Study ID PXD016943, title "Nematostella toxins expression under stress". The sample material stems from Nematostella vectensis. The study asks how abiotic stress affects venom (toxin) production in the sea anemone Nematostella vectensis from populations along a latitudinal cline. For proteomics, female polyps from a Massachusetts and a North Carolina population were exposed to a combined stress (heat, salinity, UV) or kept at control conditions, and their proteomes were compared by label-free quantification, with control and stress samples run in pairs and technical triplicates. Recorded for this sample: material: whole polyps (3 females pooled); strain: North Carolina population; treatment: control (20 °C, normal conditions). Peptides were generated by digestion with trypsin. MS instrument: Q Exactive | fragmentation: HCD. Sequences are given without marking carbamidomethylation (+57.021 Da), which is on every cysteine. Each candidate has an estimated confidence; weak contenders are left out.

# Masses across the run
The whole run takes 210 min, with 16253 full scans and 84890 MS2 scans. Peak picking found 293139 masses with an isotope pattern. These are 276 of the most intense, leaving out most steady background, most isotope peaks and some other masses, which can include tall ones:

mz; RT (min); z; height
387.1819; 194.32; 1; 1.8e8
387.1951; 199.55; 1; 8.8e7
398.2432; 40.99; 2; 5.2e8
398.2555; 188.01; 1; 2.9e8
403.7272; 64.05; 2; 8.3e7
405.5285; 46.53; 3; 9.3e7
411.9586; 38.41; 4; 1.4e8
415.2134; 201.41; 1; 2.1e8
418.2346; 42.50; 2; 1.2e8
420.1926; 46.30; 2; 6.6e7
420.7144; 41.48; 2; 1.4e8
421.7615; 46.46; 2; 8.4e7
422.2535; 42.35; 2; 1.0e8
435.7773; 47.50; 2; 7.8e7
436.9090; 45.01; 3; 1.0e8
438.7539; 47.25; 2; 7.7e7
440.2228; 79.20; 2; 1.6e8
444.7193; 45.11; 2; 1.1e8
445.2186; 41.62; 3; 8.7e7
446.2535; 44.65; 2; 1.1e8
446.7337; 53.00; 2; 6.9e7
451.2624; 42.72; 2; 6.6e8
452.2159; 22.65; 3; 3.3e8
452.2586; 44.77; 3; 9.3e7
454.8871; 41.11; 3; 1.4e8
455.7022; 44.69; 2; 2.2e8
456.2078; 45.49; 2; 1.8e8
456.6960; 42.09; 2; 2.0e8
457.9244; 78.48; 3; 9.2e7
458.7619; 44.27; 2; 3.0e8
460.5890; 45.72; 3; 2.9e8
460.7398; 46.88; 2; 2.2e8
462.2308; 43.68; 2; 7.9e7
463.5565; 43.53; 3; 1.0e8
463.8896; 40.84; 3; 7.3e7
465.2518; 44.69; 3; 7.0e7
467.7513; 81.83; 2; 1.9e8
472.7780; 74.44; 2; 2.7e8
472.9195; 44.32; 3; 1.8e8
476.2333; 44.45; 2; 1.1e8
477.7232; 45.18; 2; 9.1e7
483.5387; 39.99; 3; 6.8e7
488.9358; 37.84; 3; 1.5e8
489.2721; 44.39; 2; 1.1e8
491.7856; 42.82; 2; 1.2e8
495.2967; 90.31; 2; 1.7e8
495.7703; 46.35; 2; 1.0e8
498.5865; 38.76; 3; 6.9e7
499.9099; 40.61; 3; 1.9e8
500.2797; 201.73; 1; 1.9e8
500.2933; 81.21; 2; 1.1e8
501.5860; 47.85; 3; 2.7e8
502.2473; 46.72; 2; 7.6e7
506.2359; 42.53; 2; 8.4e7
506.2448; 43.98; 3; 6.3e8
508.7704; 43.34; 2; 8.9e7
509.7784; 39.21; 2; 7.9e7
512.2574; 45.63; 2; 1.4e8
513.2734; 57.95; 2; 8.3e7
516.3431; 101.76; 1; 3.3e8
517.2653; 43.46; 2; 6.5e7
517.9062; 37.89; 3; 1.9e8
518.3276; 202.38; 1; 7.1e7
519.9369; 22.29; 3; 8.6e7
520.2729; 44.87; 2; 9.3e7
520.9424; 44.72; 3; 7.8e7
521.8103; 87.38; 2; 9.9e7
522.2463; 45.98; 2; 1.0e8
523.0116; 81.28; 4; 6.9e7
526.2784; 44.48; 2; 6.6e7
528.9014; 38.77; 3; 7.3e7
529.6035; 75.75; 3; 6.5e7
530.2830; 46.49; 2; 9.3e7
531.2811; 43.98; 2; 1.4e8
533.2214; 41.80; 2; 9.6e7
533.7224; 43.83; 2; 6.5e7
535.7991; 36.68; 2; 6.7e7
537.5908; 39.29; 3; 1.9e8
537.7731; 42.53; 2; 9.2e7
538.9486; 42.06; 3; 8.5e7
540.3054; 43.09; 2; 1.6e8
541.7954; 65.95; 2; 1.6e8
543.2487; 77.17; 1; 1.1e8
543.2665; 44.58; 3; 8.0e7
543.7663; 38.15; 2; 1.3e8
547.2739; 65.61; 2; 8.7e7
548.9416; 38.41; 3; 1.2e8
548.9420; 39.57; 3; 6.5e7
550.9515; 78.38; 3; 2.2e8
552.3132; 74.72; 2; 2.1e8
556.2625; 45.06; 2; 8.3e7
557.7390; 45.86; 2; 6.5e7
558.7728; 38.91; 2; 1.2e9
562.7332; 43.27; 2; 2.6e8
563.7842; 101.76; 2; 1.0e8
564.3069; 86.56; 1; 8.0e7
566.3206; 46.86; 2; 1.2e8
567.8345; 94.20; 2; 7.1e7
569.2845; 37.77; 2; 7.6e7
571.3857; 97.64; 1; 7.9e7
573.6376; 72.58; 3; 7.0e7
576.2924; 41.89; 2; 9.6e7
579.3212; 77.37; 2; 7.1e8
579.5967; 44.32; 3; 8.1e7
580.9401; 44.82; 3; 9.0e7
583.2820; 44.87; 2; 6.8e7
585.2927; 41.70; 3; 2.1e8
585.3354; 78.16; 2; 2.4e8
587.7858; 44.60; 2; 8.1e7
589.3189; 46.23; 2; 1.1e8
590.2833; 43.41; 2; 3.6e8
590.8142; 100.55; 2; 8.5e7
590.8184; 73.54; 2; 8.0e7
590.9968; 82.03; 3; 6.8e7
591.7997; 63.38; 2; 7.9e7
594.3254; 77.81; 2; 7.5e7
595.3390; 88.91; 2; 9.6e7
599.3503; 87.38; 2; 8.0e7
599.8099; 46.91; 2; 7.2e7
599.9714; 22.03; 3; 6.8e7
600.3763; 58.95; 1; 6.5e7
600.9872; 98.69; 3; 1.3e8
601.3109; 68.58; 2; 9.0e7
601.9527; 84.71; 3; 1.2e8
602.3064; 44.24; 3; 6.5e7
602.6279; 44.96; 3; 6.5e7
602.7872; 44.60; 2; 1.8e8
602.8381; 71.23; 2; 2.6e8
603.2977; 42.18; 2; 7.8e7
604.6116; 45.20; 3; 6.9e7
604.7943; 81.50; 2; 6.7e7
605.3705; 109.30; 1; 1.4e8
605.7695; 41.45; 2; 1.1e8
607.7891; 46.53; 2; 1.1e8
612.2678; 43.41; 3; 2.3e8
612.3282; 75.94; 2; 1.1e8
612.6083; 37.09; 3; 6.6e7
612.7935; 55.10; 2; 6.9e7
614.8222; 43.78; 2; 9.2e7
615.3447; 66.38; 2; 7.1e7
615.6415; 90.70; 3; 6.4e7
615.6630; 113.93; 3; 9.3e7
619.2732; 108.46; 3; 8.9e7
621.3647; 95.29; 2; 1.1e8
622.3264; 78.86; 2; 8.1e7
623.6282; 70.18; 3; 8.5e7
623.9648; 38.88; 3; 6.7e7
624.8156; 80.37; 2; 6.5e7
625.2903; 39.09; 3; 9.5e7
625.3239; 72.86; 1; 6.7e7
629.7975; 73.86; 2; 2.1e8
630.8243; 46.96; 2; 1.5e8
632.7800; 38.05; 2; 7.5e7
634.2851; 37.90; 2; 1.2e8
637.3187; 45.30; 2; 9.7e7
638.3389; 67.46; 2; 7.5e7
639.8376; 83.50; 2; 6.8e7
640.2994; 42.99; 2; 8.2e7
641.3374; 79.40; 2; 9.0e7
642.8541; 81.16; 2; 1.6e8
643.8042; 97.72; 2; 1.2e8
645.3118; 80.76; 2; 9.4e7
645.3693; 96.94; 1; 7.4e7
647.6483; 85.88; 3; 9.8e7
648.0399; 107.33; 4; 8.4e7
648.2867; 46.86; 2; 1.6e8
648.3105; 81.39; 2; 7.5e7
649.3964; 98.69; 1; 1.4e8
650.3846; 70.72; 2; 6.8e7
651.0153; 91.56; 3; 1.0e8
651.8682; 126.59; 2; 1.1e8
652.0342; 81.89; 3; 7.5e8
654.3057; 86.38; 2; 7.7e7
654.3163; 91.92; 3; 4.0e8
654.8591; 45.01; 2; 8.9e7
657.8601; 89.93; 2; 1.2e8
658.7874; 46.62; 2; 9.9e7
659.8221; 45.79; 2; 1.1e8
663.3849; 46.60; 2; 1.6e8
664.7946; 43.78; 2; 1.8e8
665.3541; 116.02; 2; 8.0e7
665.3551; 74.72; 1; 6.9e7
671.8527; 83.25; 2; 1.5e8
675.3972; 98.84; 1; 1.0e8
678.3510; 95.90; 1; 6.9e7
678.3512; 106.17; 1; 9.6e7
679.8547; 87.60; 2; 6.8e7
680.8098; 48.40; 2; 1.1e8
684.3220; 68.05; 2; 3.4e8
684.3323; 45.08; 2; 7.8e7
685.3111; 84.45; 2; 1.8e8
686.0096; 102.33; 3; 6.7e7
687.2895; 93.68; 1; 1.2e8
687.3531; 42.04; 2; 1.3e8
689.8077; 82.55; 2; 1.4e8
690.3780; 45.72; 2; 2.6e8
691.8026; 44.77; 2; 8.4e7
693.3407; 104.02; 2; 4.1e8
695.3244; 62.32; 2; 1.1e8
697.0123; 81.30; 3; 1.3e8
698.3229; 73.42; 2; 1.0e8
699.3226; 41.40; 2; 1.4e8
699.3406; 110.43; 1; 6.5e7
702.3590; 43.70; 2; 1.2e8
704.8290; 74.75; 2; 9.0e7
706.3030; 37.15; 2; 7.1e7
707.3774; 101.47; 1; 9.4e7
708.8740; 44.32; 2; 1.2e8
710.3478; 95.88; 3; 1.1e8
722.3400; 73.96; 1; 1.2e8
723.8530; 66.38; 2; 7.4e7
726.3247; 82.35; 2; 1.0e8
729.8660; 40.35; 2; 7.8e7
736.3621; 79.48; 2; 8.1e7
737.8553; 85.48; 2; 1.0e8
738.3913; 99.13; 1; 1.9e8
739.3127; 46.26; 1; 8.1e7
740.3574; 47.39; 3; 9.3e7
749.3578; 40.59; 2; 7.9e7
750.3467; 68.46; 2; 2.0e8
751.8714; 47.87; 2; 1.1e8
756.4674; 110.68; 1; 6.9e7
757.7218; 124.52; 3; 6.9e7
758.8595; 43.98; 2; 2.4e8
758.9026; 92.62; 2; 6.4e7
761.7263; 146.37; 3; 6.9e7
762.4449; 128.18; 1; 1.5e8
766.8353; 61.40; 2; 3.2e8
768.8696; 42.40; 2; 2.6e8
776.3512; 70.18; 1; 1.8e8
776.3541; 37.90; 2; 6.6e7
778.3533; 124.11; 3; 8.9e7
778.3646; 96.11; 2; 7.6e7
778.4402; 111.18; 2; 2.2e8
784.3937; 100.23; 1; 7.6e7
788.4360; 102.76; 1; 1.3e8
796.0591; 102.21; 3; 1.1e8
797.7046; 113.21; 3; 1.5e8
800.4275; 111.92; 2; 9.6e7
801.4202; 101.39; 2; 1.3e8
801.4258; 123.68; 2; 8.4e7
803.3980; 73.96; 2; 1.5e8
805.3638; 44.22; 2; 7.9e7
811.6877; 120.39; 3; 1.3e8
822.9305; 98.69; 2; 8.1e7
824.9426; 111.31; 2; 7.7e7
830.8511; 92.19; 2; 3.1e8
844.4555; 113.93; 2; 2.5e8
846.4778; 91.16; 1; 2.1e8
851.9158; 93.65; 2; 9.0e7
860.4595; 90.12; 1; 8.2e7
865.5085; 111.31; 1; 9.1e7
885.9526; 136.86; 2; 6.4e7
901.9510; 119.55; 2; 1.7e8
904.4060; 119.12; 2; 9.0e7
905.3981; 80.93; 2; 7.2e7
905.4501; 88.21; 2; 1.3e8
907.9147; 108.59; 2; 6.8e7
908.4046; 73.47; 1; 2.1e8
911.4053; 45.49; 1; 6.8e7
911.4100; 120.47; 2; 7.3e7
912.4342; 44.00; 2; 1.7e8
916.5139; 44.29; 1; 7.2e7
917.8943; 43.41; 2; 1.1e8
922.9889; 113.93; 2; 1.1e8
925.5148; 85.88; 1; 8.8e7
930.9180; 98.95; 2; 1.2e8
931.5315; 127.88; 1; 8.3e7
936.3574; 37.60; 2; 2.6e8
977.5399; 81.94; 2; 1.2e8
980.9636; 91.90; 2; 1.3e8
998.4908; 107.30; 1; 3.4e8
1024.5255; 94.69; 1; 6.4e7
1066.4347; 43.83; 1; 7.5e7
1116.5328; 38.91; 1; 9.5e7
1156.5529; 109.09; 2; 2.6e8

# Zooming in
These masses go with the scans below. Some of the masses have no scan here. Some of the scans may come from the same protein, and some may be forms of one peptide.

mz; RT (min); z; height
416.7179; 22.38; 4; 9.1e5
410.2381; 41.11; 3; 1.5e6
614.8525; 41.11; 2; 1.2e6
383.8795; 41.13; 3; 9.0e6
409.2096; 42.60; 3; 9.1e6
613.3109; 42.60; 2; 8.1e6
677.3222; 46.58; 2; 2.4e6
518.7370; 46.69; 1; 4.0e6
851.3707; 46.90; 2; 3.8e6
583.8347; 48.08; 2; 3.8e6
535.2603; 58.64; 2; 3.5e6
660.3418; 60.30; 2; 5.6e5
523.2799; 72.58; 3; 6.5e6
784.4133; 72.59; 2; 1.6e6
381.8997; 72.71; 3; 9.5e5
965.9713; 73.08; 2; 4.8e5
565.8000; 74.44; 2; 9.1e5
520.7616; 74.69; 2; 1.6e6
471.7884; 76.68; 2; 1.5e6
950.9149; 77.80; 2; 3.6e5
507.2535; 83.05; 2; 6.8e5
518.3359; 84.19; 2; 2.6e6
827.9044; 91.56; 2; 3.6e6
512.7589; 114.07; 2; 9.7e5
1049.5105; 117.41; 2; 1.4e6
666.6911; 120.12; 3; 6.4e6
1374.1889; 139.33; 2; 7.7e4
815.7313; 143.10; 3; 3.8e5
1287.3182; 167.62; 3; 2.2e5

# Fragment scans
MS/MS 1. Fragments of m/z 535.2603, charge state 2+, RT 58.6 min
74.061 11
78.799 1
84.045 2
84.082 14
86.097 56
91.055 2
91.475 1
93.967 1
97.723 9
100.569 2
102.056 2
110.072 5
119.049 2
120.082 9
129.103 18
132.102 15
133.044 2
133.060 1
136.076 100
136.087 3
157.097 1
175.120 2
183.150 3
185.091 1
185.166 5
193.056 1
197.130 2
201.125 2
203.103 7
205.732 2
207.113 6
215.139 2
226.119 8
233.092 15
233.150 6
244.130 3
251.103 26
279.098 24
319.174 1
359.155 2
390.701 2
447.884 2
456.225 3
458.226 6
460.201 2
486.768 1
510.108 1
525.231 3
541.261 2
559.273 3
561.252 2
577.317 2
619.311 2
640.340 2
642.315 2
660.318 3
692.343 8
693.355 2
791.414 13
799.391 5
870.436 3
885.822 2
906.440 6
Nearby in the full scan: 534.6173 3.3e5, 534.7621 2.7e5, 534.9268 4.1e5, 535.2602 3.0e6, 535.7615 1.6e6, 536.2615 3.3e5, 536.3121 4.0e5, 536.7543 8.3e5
Fragment annotation:
* 132.102 = y(1)
* 233.150 = y(2)
* 577.317 = y(5)
* 692.343 = y(6)
* 791.414 = y(7)
* 906.440 = y(8)
* 279.098 = b(2)
* 215.139 = y(2)-H2O
* 251.103 = a(2)
* 185.091 = TT-H2O internal
* 203.103 = TT internal
* 244.130 = DK internal
* 359.155 = DKD internal
* 458.226 = DVDK internal
* 460.201 = DKDT internal
* 74.061 = Imm-T
* 84.082 = Imm-K-NH3
* 86.097 = Imm-L/I
* 136.076 = Imm-Y
Best candidate: YDVDKDTTL (confidence 99%)
From: Voltage-dependent anion-selective channel protein 2 (NEMVEDRAFT_v1g194326, A7SWS9)

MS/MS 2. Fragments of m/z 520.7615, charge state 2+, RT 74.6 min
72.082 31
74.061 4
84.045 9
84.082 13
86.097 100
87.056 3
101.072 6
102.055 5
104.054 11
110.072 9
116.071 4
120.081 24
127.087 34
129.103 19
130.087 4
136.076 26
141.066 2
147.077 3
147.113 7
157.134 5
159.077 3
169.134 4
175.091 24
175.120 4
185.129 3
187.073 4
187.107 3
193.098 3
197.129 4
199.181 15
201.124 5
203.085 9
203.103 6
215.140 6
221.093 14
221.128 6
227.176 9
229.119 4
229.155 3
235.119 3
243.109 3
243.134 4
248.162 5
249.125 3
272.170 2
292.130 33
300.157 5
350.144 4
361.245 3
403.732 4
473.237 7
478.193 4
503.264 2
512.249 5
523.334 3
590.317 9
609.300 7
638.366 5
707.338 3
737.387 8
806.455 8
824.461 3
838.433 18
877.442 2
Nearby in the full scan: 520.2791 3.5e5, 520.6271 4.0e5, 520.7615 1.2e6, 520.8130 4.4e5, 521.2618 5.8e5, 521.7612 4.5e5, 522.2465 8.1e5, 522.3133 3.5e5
Fragment annotation:
* 147.113 = y(1)
* 473.237 = y(4)
* 707.338 = y(6)
* 877.442 = y(8)
* 221.093 = b(2)
* 129.103 = y(1)-H2O
* 130.087 = y(1)-NH3
* 203.085 = b(2)-H2O
* 193.098 = a(2)
* 512.249 = precursor-NH3++
* 84.082 = Imm-K-NH3
* 86.097 = Imm-L/I
* 87.056 = Imm-N
* 120.081 = Imm-F
* 136.076 = Imm-Y
Best candidate: YGISFPNDK (confidence 75%)
From: threonine--tRNA ligase (NEMVEDRAFT_v1g219591, A7SYN6), if the peptide is right

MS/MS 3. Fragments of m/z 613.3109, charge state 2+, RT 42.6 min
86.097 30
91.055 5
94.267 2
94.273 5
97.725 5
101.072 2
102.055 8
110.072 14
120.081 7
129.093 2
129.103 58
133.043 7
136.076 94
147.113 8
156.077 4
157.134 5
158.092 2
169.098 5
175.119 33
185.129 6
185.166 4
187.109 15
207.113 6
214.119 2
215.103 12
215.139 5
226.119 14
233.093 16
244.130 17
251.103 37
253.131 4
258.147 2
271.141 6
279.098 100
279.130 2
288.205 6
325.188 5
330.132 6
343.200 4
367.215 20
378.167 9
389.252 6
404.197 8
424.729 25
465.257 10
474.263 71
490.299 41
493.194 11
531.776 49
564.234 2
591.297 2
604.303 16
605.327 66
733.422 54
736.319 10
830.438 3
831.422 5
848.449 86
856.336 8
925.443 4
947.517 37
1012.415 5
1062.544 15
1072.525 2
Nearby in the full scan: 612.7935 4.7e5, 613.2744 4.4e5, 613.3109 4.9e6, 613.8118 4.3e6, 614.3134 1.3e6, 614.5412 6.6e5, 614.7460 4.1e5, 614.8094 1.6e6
Against scan 1, the neutral mass is about 156.10 Da heavier. The peaks in common include that scan's b(2). Shifted by that mass: that scan's y(1) to 288.205 (y(2) here), y(2) to 389.252 (y(3) here), y(5) to 733.422 (y(6) here), y(6) to 848.449 (y(7) here), y(7) to 947.517 (y(8) here).
Fragment annotation:
* 175.119 = y(1)
* 288.205 = y(2)
* 389.252 = y(3)
* 490.299 = y(4)
* 605.327 = y(5)
* 733.422 = y(6)
* 367.215 = y(6)++
* 848.449 = y(7)
* 424.729 = y(7)++
* 947.517 = y(8)
* 474.263 = y(8)++
* 1062.544 = y(9)
* 531.776 = y(9)++
* 279.098 = b(2)
* 378.167 = b(3)
* 493.194 = b(4)
* 736.319 = b(6)
* 158.092 = y(1)-NH3
* 830.438 = y(7)-H2O
* 831.422 = y(7)-NH3
* 465.257 = y(8)-H2O++
* 251.103 = a(2)
* 604.303 = precursor-H2O++
* 187.109 = DV-CO internal
* 215.103 = DV internal
* 215.139 = TL internal
* 244.130 = DK internal
* 330.132 = DVD internal
* 343.200 = VDK internal
* 86.097 = Imm-L/I
* 136.076 = Imm-Y
Best candidate: YDVDKDTTLR (confidence 99%)
From: Voltage-dependent anion-selective channel protein 2 (NEMVEDRAFT_v1g194326, A7SWS9)

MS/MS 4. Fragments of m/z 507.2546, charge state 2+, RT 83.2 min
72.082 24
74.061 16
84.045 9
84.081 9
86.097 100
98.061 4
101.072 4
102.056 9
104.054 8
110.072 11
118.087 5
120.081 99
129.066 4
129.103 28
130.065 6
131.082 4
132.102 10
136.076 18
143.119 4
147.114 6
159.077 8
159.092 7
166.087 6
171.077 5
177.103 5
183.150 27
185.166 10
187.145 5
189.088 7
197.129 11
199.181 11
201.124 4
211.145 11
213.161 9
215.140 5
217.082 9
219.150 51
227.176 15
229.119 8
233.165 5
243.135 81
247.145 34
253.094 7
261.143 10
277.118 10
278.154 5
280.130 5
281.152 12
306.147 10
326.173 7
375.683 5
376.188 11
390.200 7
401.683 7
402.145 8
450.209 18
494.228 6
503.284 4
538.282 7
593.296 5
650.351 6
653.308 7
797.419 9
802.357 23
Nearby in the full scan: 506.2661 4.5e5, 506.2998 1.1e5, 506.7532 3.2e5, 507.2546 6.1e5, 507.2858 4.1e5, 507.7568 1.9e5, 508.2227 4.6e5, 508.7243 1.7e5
Fragment annotation:
* 147.114 = y(1)
* 390.200 = y(4)
* 503.284 = y(5)
* 650.351 = y(6)
* 797.419 = y(7)
* 217.082 = b(2)
* 129.103 = y(1)-H2O
* 74.061 = a(1)
* 189.088 = a(2)
* 84.045 = Imm-E-H2O
* 84.081 = Imm-K-NH3
* 86.097 = Imm-L/I
* 102.056 = Imm-E
* 120.081 = Imm-F
Best candidate: TDFFLGGEK (confidence 99%)
From: Nuclear migration protein nudC (NEMVEDRAFT_v1g161193, A7RPB6)

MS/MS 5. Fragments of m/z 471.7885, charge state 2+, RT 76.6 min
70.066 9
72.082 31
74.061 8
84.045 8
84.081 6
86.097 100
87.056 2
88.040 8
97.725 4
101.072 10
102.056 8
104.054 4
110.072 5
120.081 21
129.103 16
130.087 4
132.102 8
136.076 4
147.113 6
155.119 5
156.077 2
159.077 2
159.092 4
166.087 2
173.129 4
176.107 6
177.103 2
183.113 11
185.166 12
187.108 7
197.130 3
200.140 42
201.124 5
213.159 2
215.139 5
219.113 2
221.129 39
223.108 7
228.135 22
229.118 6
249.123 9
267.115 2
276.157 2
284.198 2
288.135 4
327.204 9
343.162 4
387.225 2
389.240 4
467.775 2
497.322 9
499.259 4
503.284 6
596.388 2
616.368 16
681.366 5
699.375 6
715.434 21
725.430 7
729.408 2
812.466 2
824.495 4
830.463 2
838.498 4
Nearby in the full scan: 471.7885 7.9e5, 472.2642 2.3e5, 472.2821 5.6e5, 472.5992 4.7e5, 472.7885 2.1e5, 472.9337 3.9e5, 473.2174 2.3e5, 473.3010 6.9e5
Fragment annotation:
* 147.113 = y(1)
* 276.157 = y(2)
* 389.240 = y(3)
* 503.284 = y(4)
* 616.368 = y(5)
* 715.434 = y(6)
* 228.135 = b(2)
* 327.204 = b(3)
* 129.103 = y(1)-H2O
* 130.087 = y(1)-NH3
* 87.056 = a(1)
* 200.140 = a(2)
* 185.166 = LV-CO internal
* 213.159 = LV internal
* 72.082 = Imm-V
* 84.045 = Imm-E-H2O
* 84.081 = Imm-K-NH3
* 86.097 = Imm-L/I
* 102.056 = Imm-E
Best candidate: NLVLNLEK (confidence 99%)
From: Nuclear migration protein nudC (NEMVEDRAFT_v1g161193, A7RPB6)

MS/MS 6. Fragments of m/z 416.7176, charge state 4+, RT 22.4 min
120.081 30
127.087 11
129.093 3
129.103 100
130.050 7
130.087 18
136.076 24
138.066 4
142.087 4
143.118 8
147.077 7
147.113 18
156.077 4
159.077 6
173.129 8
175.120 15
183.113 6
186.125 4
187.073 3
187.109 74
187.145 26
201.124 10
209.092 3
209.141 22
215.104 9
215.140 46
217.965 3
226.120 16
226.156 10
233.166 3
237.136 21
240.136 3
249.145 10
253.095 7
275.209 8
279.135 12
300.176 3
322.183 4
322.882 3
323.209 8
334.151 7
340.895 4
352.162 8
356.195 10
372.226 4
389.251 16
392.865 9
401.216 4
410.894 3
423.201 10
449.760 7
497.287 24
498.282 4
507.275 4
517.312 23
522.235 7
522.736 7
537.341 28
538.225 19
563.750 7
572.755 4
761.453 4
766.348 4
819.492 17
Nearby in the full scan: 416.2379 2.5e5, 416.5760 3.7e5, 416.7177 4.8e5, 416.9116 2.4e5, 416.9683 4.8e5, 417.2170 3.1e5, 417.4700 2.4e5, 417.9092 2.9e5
Fragment annotation:
* 147.113 = y(1)
* 275.209 = y(2)
* 389.251 = y(3)
* 761.453 = y(7)
* 449.760 = y(8)++
* 300.176 = y(8)+++
* 507.275 = y(9)++
* 237.136 = b(2)
* 352.162 = b(3)
* 423.201 = b(4)
* 538.225 = b(5)
* 129.103 = y(1)-H2O
* 130.087 = y(1)-NH3
* 372.226 = y(3)-NH3
* 334.151 = b(3)-H2O
* 522.235 = b(10)-H2O++
* 572.755 = b(11)-H2O++
* 209.141 = a(2)
* 522.736 = b(10)-H2O++ isotope
Best candidate: HVDADLDHGTTLNKK (confidence 99%)
From: threonine--tRNA ligase (NEMVEDRAFT_v1g219591, A7SYN6)

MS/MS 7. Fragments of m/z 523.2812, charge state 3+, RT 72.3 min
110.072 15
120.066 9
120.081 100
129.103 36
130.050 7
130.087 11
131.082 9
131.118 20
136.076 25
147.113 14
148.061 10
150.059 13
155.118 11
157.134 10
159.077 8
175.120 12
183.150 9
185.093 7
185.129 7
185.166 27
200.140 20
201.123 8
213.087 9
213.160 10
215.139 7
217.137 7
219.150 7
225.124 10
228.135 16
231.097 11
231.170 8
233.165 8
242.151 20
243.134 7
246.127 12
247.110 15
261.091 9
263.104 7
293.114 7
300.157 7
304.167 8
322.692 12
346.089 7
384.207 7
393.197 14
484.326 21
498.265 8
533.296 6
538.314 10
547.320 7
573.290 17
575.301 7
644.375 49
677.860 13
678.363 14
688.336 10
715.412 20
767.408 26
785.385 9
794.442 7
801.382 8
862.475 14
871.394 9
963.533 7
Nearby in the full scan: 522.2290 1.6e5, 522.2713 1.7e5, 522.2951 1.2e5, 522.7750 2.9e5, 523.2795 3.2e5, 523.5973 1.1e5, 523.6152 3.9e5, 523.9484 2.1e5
Fragment annotation:
* 147.113 = y(1)
* 547.320 = y(5)
* 644.375 = y(6)
* 322.692 = y(6)++
* 715.412 = y(7)
* 862.475 = y(8)
* 963.533 = y(9)
* 242.151 = b(2)
* 129.103 = y(1)-H2O
* 130.087 = y(1)-NH3
* 225.124 = b(2)-NH3
* 688.336 = b(6)-H2O
* 498.265 = PNTGK internal
* 120.081 = Imm-F
Best candidate: LQFDTTFAPNTGKK (confidence 99%)
From: Voltage-dependent anion-selective channel protein 2 (NEMVEDRAFT_v1g194326, A7SWS9)

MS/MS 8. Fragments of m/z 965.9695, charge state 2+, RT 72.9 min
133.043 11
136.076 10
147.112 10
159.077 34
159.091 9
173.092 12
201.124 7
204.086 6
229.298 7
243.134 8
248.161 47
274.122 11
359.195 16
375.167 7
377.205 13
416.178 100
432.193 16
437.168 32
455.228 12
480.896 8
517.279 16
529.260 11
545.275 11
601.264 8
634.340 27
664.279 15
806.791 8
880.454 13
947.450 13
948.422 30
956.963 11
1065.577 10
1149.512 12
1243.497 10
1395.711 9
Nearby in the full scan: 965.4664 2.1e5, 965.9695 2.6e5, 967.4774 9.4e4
Fragment annotation:
* 147.112 = y(1)
* 248.161 = y(2)
* 377.205 = y(3)
* 634.340 = y(6)
* 1065.577 = y(10)
* 1395.711 = y(13)
* 173.092 = b(2)
* 1149.512 = b(12)
* 359.195 = y(3)-H2O
* 956.963 = precursor-NH3++
Best candidate: TAGSSMNDTGKVFGSLETK isolated at M+1 (confidence 90%)
From: Voltage-dependent anion-selective channel protein 2 (NEMVEDRAFT_v1g194326, A7SWS9)

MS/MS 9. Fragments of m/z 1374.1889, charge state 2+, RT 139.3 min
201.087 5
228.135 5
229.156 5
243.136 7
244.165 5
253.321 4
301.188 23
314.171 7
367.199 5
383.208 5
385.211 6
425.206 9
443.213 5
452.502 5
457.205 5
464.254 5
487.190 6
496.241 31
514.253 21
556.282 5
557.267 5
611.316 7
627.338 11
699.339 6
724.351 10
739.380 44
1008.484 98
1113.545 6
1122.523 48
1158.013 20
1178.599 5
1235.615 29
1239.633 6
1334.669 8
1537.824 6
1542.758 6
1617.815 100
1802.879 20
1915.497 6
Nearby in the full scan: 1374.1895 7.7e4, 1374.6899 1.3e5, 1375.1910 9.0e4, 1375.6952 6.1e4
Fragment annotation:
* 244.165 = y(2)
* 301.188 = y(3)
* 464.254 = y(4)
* 611.316 = y(5)
* 739.380 = y(7)
* 1008.484 = y(10)
* 1122.523 = y(11)
* 1235.615 = y(12)
* 1334.669 = y(13)
* 1617.815 = y(15)
* 1802.879 = y(17)
* 243.136 = b(2)
* 443.213 = b(4)
* 514.253 = b(5)
* 627.338 = b(6)
* 425.206 = b(4)-H2O
* 496.241 = b(5)-H2O
* 724.351 = b(7)-NH3
* 201.087 = EA internal
* 228.135 = LN internal
* 314.171 = LEA internal
* 383.208 = PWV internal
* 385.211 = LEAA internal
Best candidate: ELEAALNGFGQPWVLNPGDGAFYGPK (confidence 99%)
From: a variant or close relative of threonine--tRNA ligase (NEMVEDRAFT_v1g219591, A7SYN6)

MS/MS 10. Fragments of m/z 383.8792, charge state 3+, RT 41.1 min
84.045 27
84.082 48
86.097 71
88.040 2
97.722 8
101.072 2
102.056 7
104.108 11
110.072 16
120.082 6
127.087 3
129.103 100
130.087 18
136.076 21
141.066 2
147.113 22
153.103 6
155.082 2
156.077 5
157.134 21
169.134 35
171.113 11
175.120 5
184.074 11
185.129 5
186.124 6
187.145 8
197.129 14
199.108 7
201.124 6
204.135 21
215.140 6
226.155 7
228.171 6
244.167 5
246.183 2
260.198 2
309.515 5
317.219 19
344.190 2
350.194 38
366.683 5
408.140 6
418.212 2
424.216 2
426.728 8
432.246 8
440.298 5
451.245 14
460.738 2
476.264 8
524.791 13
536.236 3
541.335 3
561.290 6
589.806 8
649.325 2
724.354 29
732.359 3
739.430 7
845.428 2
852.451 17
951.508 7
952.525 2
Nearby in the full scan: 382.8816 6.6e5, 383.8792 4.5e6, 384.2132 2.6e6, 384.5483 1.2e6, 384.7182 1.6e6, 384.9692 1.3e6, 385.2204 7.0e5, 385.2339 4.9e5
Fragment annotation:
* 147.113 = y(1)
* 204.135 = y(2)
* 317.219 = y(3)
* 432.246 = y(4)
* 561.290 = y(5)
* 724.354 = y(6)
* 852.451 = y(7)
* 426.728 = y(7)++
* 476.264 = y(8)++
* 524.791 = y(9)++
* 350.194 = y(9)+++
* 199.108 = b(2)
* 129.103 = y(1)-H2O
* 130.087 = y(1)-NH3
* 186.124 = y(2)-H2O
* 418.212 = y(7)-NH3++
* 171.113 = a(2)
* 408.140 = YED internal
* 536.236 = KYED internal
* 732.359 = PVKYED internal
* 84.045 = Imm-E-H2O
* 84.082 = Imm-K-NH3
* 86.097 = Imm-L/I
* 88.040 = Imm-D
* 102.056 = Imm-E
* 136.076 = Imm-Y
Best candidate: TPVKYEDLGK (confidence 99%)
From: Voltage-dependent anion-selective channel protein 2 (NEMVEDRAFT_v1g194326, A7SWS9)

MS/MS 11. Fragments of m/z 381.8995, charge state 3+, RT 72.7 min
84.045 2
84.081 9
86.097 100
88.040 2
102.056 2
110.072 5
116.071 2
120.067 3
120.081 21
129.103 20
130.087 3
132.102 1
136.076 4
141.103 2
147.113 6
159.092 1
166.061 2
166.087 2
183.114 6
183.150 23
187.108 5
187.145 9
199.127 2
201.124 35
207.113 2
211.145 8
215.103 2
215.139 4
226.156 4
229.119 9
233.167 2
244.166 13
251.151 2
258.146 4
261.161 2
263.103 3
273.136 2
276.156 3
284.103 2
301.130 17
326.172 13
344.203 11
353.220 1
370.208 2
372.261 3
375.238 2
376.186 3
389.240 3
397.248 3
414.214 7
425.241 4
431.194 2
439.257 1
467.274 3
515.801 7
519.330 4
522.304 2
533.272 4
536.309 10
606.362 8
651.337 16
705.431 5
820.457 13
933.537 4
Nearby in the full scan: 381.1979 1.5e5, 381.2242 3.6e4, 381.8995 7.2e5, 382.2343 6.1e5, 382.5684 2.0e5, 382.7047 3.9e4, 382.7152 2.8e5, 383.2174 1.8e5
Fragment annotation:
* 147.113 = y(1)
* 244.166 = y(2)
* 372.261 = y(3)
* 519.330 = y(4)
* 606.362 = y(5)
* 705.431 = y(6)
* 353.220 = y(6)++
* 820.457 = y(7)
* 933.537 = y(8)
* 467.274 = y(8)++
* 515.801 = y(9)++
* 344.203 = y(9)+++
* 211.145 = b(2)
* 439.257 = b(4)
* 129.103 = y(1)-H2O
* 130.087 = y(1)-NH3
* 226.156 = y(2)-H2O
* 183.150 = a(2)
* 187.108 = VS internal
* 201.124 = LD-CO internal
* 215.103 = DV internal
* 229.119 = LD internal
* 326.172 = PLD internal
* 425.241 = PLDV internal
* 84.081 = Imm-K-NH3
* 86.097 = Imm-L/I
* 88.040 = Imm-D
* 120.081 = Imm-F
Best candidate: IPLDVSFKPK (confidence 99%)
From: Nuclear migration protein nudC (NEMVEDRAFT_v1g161193, A7RPB6)

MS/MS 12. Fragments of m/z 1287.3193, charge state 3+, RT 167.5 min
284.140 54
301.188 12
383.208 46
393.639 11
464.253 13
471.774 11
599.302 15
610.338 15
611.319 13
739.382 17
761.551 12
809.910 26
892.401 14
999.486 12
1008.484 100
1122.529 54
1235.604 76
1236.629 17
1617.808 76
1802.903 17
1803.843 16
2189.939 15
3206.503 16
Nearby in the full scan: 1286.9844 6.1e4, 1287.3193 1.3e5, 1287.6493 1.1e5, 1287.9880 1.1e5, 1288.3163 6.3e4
Fragment annotation:
* 301.188 = y(3)
* 464.253 = y(4)
* 611.319 = y(5)
* 739.382 = y(7)
* 1008.484 = y(10)
* 1122.529 = y(11)
* 1235.604 = y(12)
* 1617.808 = y(15)
* 1802.903 = y(17)
* 284.140 = PW internal
* 383.208 = PWV internal
* 610.338 = PWVLN internal
Best candidate: IELWNQAEKELEAALNGFGQPWVLNPGDGAFYGPK isolated at M+1 (confidence 65%); alternatively IELWNQAEKELEAALN(+0.98)GFGQPWVLNPGDGAFYGPK (confidence 20%)
From: a variant or close relative of threonine--tRNA ligase (NEMVEDRAFT_v1g219591, A7SYN6)

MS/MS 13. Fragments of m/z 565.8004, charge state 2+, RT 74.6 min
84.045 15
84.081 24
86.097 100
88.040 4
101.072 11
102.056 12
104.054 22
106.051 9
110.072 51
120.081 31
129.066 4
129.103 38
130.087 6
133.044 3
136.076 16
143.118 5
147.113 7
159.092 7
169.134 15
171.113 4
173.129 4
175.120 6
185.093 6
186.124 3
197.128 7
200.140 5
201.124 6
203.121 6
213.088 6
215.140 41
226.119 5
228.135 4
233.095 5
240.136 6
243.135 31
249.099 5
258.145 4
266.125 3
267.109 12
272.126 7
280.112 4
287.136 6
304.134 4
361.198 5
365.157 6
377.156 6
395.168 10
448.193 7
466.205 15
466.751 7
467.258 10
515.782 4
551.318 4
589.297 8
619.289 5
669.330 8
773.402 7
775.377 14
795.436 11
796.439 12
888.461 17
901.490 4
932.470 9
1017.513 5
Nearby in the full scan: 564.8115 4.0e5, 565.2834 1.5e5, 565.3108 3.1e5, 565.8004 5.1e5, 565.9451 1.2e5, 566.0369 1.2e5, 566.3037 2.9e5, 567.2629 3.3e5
Fragment annotation:
* 147.113 = y(1)
* 589.297 = y(5)
* 775.377 = y(6)
* 888.461 = y(7)
* 1017.513 = y(8)
* 243.135 = b(2)
* 129.103 = y(1)-H2O
* 130.087 = y(1)-NH3
* 258.145 = y(2)-H2O
* 215.140 = a(2)
* 84.045 = Imm-E-H2O
* 84.081 = Imm-K-NH3
* 86.097 = Imm-L/I
* 101.072 = Imm-Q
* 102.056 = Imm-E
* 159.092 = Imm-W
Best candidate: IELWNQAEK (confidence 90%)
From: threonine--tRNA ligase (NEMVEDRAFT_v1g219591, A7SYN6)

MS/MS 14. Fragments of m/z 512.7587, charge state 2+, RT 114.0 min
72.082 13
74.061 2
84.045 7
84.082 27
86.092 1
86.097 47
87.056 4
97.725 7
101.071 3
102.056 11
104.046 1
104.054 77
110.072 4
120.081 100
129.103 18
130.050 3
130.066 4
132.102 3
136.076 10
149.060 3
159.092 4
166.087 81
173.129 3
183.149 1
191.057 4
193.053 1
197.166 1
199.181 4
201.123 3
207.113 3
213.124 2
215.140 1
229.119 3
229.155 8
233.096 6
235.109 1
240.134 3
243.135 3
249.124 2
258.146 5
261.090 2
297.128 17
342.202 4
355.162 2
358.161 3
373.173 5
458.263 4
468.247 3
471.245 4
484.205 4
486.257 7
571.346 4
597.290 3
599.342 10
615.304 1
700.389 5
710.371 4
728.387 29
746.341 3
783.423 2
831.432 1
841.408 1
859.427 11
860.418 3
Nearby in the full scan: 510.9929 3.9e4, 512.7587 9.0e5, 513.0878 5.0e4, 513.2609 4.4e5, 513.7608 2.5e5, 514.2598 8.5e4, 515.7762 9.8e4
Fragment annotation:
* 166.087 = y(1)
* 297.128 = y(2)
* 258.146 = b(2)
* 373.173 = b(3)
* 486.257 = b(4)
* 599.342 = b(5)
* 728.387 = b(6)
* 859.427 = b(7)
* 240.134 = b(2)-H2O
* 355.162 = b(3)-H2O
* 468.247 = b(4)-H2O
* 710.371 = b(6)-H2O
* 841.408 = b(7)-H2O
* 458.263 = a(4)
* 571.346 = a(5)
* 700.389 = a(6)
* 831.432 = a(7)
* 201.123 = DL-CO internal
* 215.140 = LE-CO internal
* 229.119 = DL internal
* 233.096 = EM-CO internal
* 243.135 = LE internal
* 261.090 = EM internal
* 342.202 = DLL internal
* 358.161 = EDL internal
* 471.245 = EDLL internal
* 84.045 = Imm-E-H2O
* 84.082 = Imm-K-NH3
* 86.097 = Imm-L/I
* 102.056 = Imm-E
* 104.054 = Imm-M
* 120.081 = Imm-F
Best candidate: KEDLLEMF (confidence 99%)
From: threonine--tRNA ligase (NEMVEDRAFT_v1g219591, A7SYN6)

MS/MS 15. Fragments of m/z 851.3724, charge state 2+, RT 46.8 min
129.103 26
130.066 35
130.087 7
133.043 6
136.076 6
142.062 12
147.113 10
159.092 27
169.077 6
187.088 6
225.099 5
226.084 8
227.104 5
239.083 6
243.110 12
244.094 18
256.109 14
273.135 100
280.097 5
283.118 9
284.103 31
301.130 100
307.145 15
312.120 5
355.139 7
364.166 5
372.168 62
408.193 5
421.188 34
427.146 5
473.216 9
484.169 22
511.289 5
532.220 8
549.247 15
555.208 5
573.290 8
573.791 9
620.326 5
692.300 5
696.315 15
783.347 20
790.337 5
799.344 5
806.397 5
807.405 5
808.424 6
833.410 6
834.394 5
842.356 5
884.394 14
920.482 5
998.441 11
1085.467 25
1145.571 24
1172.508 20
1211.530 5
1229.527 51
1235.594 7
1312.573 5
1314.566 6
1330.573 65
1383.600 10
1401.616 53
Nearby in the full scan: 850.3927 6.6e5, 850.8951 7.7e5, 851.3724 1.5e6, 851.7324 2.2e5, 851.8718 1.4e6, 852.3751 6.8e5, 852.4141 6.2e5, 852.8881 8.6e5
Fragment annotation:
* 147.113 = y(1)
* 307.145 = y(2)
* 364.166 = y(3)
* 421.188 = y(4)
* 549.247 = y(5)
* 696.315 = y(6)
* 783.347 = y(7)
* 884.394 = y(8)
* 998.441 = y(9)
* 1085.467 = y(10)
* 1172.508 = y(11)
* 1229.527 = y(12)
* 1330.573 = y(13)
* 1401.616 = y(14)
* 301.130 = b(2)
* 372.168 = b(3)
* 473.216 = b(4)
* 129.103 = y(1)-H2O
* 130.087 = y(1)-NH3
* 532.220 = y(5)-NH3
* 1312.573 = y(13)-H2O
* 1383.600 = y(14)-H2O
* 692.300 = y(14)-H2O++
* 283.118 = b(2)-H2O
* 284.103 = b(2)-NH3
* 355.139 = b(3)-NH3
* 273.135 = a(2)
* 243.110 = QGG internal
* 133.043 = Imm-C(cam)
* 159.092 = Imm-W
Best candidate: NWATGSSNTSFQGGCK (confidence 99%)
From: Voltage-dependent anion-selective channel protein 2 (NEMVEDRAFT_v1g194326, A7SWS9)

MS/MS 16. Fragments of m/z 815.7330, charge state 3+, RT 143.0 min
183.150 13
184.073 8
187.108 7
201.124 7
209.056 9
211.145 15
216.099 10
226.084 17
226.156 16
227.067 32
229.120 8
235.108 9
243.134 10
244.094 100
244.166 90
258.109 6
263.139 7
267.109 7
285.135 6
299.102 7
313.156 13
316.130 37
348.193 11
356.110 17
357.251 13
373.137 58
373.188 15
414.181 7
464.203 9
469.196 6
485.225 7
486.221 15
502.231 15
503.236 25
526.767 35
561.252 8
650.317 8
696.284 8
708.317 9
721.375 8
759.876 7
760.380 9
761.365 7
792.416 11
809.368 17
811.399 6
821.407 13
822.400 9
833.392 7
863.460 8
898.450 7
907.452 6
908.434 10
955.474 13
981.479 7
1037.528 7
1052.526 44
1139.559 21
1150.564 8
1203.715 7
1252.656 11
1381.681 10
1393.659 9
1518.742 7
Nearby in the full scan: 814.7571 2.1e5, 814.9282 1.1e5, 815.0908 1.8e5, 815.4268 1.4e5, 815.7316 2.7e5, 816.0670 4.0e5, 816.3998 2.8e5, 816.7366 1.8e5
Fragment annotation:
* 244.166 = y(2)
* 357.251 = y(3)
* 898.450 = y(7)
* 955.474 = y(8)
* 1052.526 = y(9)
* 526.767 = y(9)++
* 1139.559 = y(10)
* 1381.681 = y(12)
* 1518.742 = y(13)
* 759.876 = y(13)++
* 244.094 = b(2)
* 373.137 = b(3)
* 486.221 = b(4)
* 1393.659 = b(11)
* 226.156 = y(2)-H2O
* 226.084 = b(2)-H2O
* 227.067 = b(2)-NH3
* 356.110 = b(3)-NH3
* 469.196 = b(4)-NH3
* 809.368 = b(14)-NH3++
* 216.099 = a(2)
* 183.150 = LP-CO internal
* 201.124 = LS internal
* 211.145 = LP internal
* 243.134 = EL internal
* 258.109 = QE internal
* 267.109 = HE internal
* 285.135 = FH internal
* 414.181 = FHE internal
* 696.284 = PGSCFF internal
* 760.380 = y(13)++ isotope
Best candidate: DQELFFFHELSPGSCFFLPK (confidence 99%)
From: threonine--tRNA ligase (NEMVEDRAFT_v1g219591, A7SYN6)

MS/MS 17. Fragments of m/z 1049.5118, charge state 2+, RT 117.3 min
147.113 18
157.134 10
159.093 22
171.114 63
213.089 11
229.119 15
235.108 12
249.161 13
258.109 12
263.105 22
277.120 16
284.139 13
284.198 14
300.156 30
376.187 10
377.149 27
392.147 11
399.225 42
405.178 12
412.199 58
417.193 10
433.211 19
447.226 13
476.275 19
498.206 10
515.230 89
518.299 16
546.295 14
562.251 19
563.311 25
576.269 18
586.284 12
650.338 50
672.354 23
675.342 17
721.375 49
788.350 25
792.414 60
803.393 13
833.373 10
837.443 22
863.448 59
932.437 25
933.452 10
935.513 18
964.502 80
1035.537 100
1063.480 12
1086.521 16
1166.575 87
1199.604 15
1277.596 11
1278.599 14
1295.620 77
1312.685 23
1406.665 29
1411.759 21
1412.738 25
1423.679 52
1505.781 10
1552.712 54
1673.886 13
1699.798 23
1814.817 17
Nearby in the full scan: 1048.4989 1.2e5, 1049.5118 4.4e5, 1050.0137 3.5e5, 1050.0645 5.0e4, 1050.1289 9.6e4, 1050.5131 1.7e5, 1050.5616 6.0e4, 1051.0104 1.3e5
Fragment annotation: none
Best candidate: no confident match

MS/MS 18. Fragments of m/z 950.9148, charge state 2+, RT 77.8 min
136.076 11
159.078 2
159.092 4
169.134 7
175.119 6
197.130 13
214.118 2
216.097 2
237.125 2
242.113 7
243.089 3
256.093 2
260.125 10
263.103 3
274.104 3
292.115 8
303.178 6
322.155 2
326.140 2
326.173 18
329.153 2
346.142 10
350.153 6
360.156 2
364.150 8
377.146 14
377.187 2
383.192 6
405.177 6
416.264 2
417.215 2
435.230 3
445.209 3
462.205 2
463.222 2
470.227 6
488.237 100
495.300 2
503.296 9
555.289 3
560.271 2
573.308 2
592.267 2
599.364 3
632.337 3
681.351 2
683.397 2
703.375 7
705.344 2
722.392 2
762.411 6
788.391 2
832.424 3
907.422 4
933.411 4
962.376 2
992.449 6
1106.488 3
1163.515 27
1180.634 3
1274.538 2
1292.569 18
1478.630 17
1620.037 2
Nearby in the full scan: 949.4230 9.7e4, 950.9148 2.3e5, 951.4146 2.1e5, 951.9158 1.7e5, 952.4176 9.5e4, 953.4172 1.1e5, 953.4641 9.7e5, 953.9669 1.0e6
Fragment annotation:
* 175.119 = y(1)
* 303.178 = y(2)
* 416.264 = y(3)
* 503.296 = y(4)
* 632.337 = y(5)
* 703.375 = y(6)
* 832.424 = y(7)
* 992.449 = y(8)
* 1106.488 = y(9)
* 1163.515 = y(10)
* 1292.569 = y(11)
* 1478.630 = y(12)
* 159.078 = b(2)
* 260.125 = b(3)
* 1274.538 = y(11)-H2O
* 242.113 = b(3)-H2O
* 405.177 = b(4)-H2O
* 136.076 = Imm-Y
* 159.092 = Imm-W
Best candidate: SATYWEGNCEAESLQR (confidence 99%)
From: threonine--tRNA ligase (NEMVEDRAFT_v1g219591, A7SYN6)

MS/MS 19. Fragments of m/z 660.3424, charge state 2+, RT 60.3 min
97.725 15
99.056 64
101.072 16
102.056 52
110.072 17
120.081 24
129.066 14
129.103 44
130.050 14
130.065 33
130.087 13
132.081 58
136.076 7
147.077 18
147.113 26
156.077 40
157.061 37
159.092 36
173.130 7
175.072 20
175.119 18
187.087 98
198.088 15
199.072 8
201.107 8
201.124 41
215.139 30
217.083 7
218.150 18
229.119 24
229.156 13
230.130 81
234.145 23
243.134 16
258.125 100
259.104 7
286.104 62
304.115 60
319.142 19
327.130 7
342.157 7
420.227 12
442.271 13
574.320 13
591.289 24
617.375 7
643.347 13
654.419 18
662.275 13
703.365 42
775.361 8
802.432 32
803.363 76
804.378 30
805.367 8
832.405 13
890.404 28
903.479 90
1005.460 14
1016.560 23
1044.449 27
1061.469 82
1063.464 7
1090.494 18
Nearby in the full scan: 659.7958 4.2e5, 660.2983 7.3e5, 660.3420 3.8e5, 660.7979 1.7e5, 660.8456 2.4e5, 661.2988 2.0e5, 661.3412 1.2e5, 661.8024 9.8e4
Fragment annotation:
* 147.113 = y(1)
* 218.150 = y(2)
* 574.320 = y(5)
* 703.365 = y(6)
* 802.432 = y(7)
* 903.479 = y(8)
* 1016.560 = y(9)
* 175.072 = b(2)
* 304.115 = b(3)
* 129.103 = y(1)-H2O
* 130.087 = y(1)-NH3
* 201.124 = y(2)-NH3
* 442.271 = y(4)-NH3
* 157.061 = b(2)-H2O
* 286.104 = b(3)-H2O
* 147.077 = a(2)
* 101.072 = Imm-Q
* 102.056 = Imm-E
Best candidate: SSEITVEDQIAK (confidence 99%)
From: Voltage-dependent anion-selective channel protein 2 (NEMVEDRAFT_v1g194326, A7SWS9)

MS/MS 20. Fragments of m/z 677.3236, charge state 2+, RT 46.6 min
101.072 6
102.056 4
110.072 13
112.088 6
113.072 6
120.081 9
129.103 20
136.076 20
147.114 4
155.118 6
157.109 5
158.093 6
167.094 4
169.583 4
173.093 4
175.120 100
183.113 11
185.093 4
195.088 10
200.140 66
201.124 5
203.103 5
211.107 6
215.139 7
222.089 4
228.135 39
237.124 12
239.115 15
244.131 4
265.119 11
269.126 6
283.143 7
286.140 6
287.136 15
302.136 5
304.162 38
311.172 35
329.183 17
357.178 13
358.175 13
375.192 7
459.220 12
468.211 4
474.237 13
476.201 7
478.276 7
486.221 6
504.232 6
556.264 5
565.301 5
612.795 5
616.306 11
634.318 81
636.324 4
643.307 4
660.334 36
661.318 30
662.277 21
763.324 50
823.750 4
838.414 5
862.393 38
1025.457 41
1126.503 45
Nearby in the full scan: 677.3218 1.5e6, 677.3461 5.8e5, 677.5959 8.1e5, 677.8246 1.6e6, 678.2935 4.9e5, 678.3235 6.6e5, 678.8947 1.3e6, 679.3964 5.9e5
Fragment annotation:
* 175.120 = y(1)
* 304.162 = y(2)
* 662.277 = y(6)
* 763.324 = y(7)
* 862.393 = y(8)
* 1025.457 = y(9)
* 1126.503 = y(10)
* 228.135 = b(2)
* 329.183 = b(3)
* 157.109 = y(1)-H2O
* 158.093 = y(1)-NH3
* 287.136 = y(2)-NH3
* 211.107 = b(2)-NH3
* 311.172 = b(3)-H2O
* 474.237 = b(4)-H2O
* 200.140 = a(2)
* 183.113 = VT-H2O internal
* 201.124 = VT internal
* 215.139 = LT internal
* 237.124 = TY-CO internal
* 265.119 = TY internal
* 102.056 = Imm-E
* 112.088 = Imm-R-NH3
* 136.076 = Imm-Y
Best candidate: NLTYVTGEGDER (confidence 99%)
From: threonine--tRNA ligase (NEMVEDRAFT_v1g219591, A7SYN6)

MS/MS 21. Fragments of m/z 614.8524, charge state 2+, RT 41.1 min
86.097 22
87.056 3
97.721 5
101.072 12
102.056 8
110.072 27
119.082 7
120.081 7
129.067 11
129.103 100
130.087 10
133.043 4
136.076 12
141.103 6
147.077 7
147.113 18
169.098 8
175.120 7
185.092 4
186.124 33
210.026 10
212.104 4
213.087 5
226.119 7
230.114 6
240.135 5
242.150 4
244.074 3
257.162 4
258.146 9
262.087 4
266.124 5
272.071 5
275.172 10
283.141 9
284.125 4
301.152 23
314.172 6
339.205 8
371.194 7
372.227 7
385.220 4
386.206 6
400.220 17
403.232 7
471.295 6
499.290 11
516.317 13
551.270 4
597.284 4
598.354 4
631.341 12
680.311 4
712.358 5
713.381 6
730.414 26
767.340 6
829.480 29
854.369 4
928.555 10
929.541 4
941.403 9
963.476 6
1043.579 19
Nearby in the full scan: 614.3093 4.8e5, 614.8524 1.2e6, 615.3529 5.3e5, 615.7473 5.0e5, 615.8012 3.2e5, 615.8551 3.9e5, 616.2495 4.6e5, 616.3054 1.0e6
Fragment annotation:
* 147.113 = y(1)
* 275.172 = y(2)
* 403.232 = y(3)
* 516.317 = y(4)
* 631.341 = y(5)
* 730.414 = y(6)
* 829.480 = y(7)
* 928.555 = y(8)
* 1043.579 = y(9)
* 186.124 = b(2)
* 301.152 = b(3)
* 400.220 = b(4)
* 499.290 = b(5)
* 598.354 = b(6)
* 713.381 = b(7)
* 129.103 = y(1)-H2O
* 130.087 = y(1)-NH3
* 257.162 = y(2)-H2O
* 258.146 = y(2)-NH3
* 385.220 = y(3)-H2O
* 386.206 = y(3)-NH3
* 169.098 = b(2)-NH3
* 283.141 = b(3)-H2O
* 284.125 = b(3)-NH3
* 372.227 = a(4)
* 471.295 = a(5)
* 242.150 = IQ internal
* 314.172 = DVV internal
* 86.097 = Imm-L/I
* 101.072 = Imm-Q
Best candidate: GKDVVVDIQQK (confidence 99%)
From: Nuclear migration protein nudC (NEMVEDRAFT_v1g161193, A7RPB6)

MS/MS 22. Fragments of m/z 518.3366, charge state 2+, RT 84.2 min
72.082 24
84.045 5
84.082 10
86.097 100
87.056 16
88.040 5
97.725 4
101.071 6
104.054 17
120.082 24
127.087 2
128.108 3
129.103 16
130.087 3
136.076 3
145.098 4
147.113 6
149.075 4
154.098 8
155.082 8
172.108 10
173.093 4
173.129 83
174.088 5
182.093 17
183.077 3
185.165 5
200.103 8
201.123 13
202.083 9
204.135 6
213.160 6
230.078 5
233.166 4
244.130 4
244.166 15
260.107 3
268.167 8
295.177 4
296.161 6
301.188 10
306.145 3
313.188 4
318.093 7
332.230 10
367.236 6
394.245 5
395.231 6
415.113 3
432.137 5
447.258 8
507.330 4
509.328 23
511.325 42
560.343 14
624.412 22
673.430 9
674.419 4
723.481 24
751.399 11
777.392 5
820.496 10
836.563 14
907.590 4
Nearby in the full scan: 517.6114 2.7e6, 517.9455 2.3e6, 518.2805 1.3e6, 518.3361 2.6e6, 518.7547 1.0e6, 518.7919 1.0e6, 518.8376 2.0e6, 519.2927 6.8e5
Fragment annotation:
* 147.113 = y(1)
* 244.166 = y(2)
* 301.188 = y(3)
* 511.325 = y(5)
* 624.412 = y(6)
* 723.481 = y(7)
* 836.563 = y(8)
* 200.103 = b(2)
* 313.188 = b(3)
* 129.103 = y(1)-H2O
* 130.087 = y(1)-NH3
* 182.093 = b(2)-H2O
* 183.077 = b(2)-NH3
* 295.177 = b(3)-H2O
* 296.161 = b(3)-NH3
* 394.245 = b(4)-H2O
* 395.231 = b(4)-NH3
* 507.330 = b(5)-H2O
* 101.071 = a(1)
* 172.108 = a(2)
* 509.328 = precursor-H2O++
* 127.087 = GP-CO internal
* 155.082 = GP internal
* 185.165 = IV-CO internal
* 213.160 = IV internal
* 268.167 = PIG internal
* 72.082 = Imm-V
* 84.045 = Imm-Q-NH3
* 84.082 = Imm-K-NH3
* 86.097 = Imm-L/I
Best candidate: QAIVIPIGPK (confidence 99%)
From: threonine--tRNA ligase (NEMVEDRAFT_v1g219591, A7SYN6)
Probably co-isolated: SLNSDDVFILDKGK (3+, m/z 517.61): b(2) 201.123, y(2) 204.135, y(3) 332.230, y(4) 447.258, y(5) 560.343, y(6) 673.430, y(7) 820.496

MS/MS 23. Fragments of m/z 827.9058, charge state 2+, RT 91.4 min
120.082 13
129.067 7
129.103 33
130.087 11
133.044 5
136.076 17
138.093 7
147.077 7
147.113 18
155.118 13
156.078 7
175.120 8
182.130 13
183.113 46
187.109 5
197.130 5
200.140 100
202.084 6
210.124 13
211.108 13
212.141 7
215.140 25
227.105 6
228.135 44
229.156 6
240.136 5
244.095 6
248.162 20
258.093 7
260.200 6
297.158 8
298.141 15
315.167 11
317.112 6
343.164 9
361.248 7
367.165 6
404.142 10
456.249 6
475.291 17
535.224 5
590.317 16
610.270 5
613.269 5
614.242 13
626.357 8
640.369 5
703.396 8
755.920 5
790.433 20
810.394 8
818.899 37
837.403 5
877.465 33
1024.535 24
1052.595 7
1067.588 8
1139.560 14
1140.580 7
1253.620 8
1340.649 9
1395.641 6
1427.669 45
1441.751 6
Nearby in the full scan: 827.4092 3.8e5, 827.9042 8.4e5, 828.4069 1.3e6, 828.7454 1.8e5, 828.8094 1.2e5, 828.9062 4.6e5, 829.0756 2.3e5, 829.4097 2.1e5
Fragment annotation:
* 147.113 = y(1)
* 248.162 = y(2)
* 361.248 = y(3)
* 475.291 = y(4)
* 590.317 = y(5)
* 703.396 = y(6)
* 790.433 = y(7)
* 877.465 = y(8)
* 1024.535 = y(9)
* 1139.560 = y(10)
* 1340.649 = y(12)
* 1427.669 = y(13)
* 228.135 = b(2)
* 315.167 = b(3)
* 129.103 = y(1)-H2O
* 130.087 = y(1)-NH3
* 210.124 = b(2)-H2O
* 211.108 = b(2)-NH3
* 297.158 = b(3)-H2O
* 298.141 = b(3)-NH3
* 614.242 = b(6)-NH3
* 200.140 = a(2)
* 818.899 = precursor-H2O++
* 187.109 = VS internal
* 197.130 = LT-H2O internal
* 202.084 = SN internal
* 215.140 = LT internal
* 317.112 = SND internal
* 343.164 = LDN internal
* 404.142 = SSND internal
* 456.249 = LDNL internal
* 120.082 = Imm-F
Best candidate: QVSSNDFSSLDNLTK (confidence 99%)
From: threonine--tRNA ligase (NEMVEDRAFT_v1g219591, A7SYN6)

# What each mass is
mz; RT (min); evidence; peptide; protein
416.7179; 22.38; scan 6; HVDADLDHGTTLNKK; threonine--tRNA ligase (A7SYN6)
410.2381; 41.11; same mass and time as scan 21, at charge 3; GKDVVVDIQQK; Nuclear migration protein nudC (A7RPB6)
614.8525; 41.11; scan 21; GKDVVVDIQQK; Nuclear migration protein nudC (A7RPB6)
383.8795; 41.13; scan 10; TPVKYEDLGK; Voltage-dependent anion-selective channel protein 2 (A7SWS9)
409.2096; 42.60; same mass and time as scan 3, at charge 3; YDVDKDTTLR; Voltage-dependent anion-selective channel protein 2 (A7SWS9)
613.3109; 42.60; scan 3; YDVDKDTTLR; Voltage-dependent anion-selective channel protein 2 (A7SWS9)
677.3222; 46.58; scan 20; NLTYVTGEGDER; threonine--tRNA ligase (A7SYN6)
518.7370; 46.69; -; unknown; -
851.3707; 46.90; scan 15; NWATGSSNTSFQGGCK; Voltage-dependent anion-selective channel protein 2 (A7SWS9)
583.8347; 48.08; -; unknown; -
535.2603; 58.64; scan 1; YDVDKDTTL; Voltage-dependent anion-selective channel protein 2 (A7SWS9)
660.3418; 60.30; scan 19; SSEITVEDQIAK; Voltage-dependent anion-selective channel protein 2 (A7SWS9)
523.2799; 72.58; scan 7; LQFDTTFAPNTGKK; Voltage-dependent anion-selective channel protein 2 (A7SWS9)
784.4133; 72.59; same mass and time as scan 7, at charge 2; LQFDTTFAPNTGKK; Voltage-dependent anion-selective channel protein 2 (A7SWS9)
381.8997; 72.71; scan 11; IPLDVSFKPK; Nuclear migration protein nudC (A7RPB6)
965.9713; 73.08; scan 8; TAGSSMNDTGKVFGSLETK isolated at M+1; Voltage-dependent anion-selective channel protein 2 (A7SWS9)
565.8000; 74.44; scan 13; IELWNQAEK; threonine--tRNA ligase (A7SYN6)
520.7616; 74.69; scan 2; YGISFPNDK (uncertain); threonine--tRNA ligase (A7SYN6), if the peptide is right
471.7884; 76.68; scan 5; NLVLNLEK; Nuclear migration protein nudC (A7RPB6)
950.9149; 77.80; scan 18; SATYWEGNCEAESLQR; threonine--tRNA ligase (A7SYN6)
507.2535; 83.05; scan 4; TDFFLGGEK; Nuclear migration protein nudC (A7RPB6)
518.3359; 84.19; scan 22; QAIVIPIGPK; threonine--tRNA ligase (A7SYN6)
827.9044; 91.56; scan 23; QVSSNDFSSLDNLTK; threonine--tRNA ligase (A7SYN6)
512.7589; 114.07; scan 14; KEDLLEMF; threonine--tRNA ligase (A7SYN6)
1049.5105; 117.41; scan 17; unknown; -
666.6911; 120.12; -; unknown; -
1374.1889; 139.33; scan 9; ELEAALNGFGQPWVLNPGDGAFYGPK; a variant or close relative of threonine--tRNA ligase (A7SYN6)
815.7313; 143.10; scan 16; DQELFFFHELSPGSCFFLPK; threonine--tRNA ligase (A7SYN6)
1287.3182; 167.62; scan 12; IELWNQAEKELEAALNGFGQPWVLNPGDGAFYGPK isolated at M+1 (uncertain); a variant or close relative of threonine--tRNA ligase (A7SYN6)

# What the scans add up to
- Scans 1, 3, 7, 8, 10, 15 and 19: 7 peptides of Voltage-dependent anion-selective channel protein 2 (NEMVEDRAFT_v1g194326, A7SWS9). These scans cover residues 4-13, 44-62, 83-94, 98-111 and 210-235 of its 284 residues.
- Scans 4, 5, 11 and 21: 4 peptides of Nuclear migration protein nudC (NEMVEDRAFT_v1g161193, A7RPB6). These scans cover residues 38-46, 170-190 and 224-231 of its 315 residues.
- Scans 6, 9, 12, 13, 14, 16, 18, 20, 22 and 23: 10 peptides of threonine--tRNA ligase (NEMVEDRAFT_v1g219591, A7SYN6) or of its close relatives. Scan 2 may belong here too.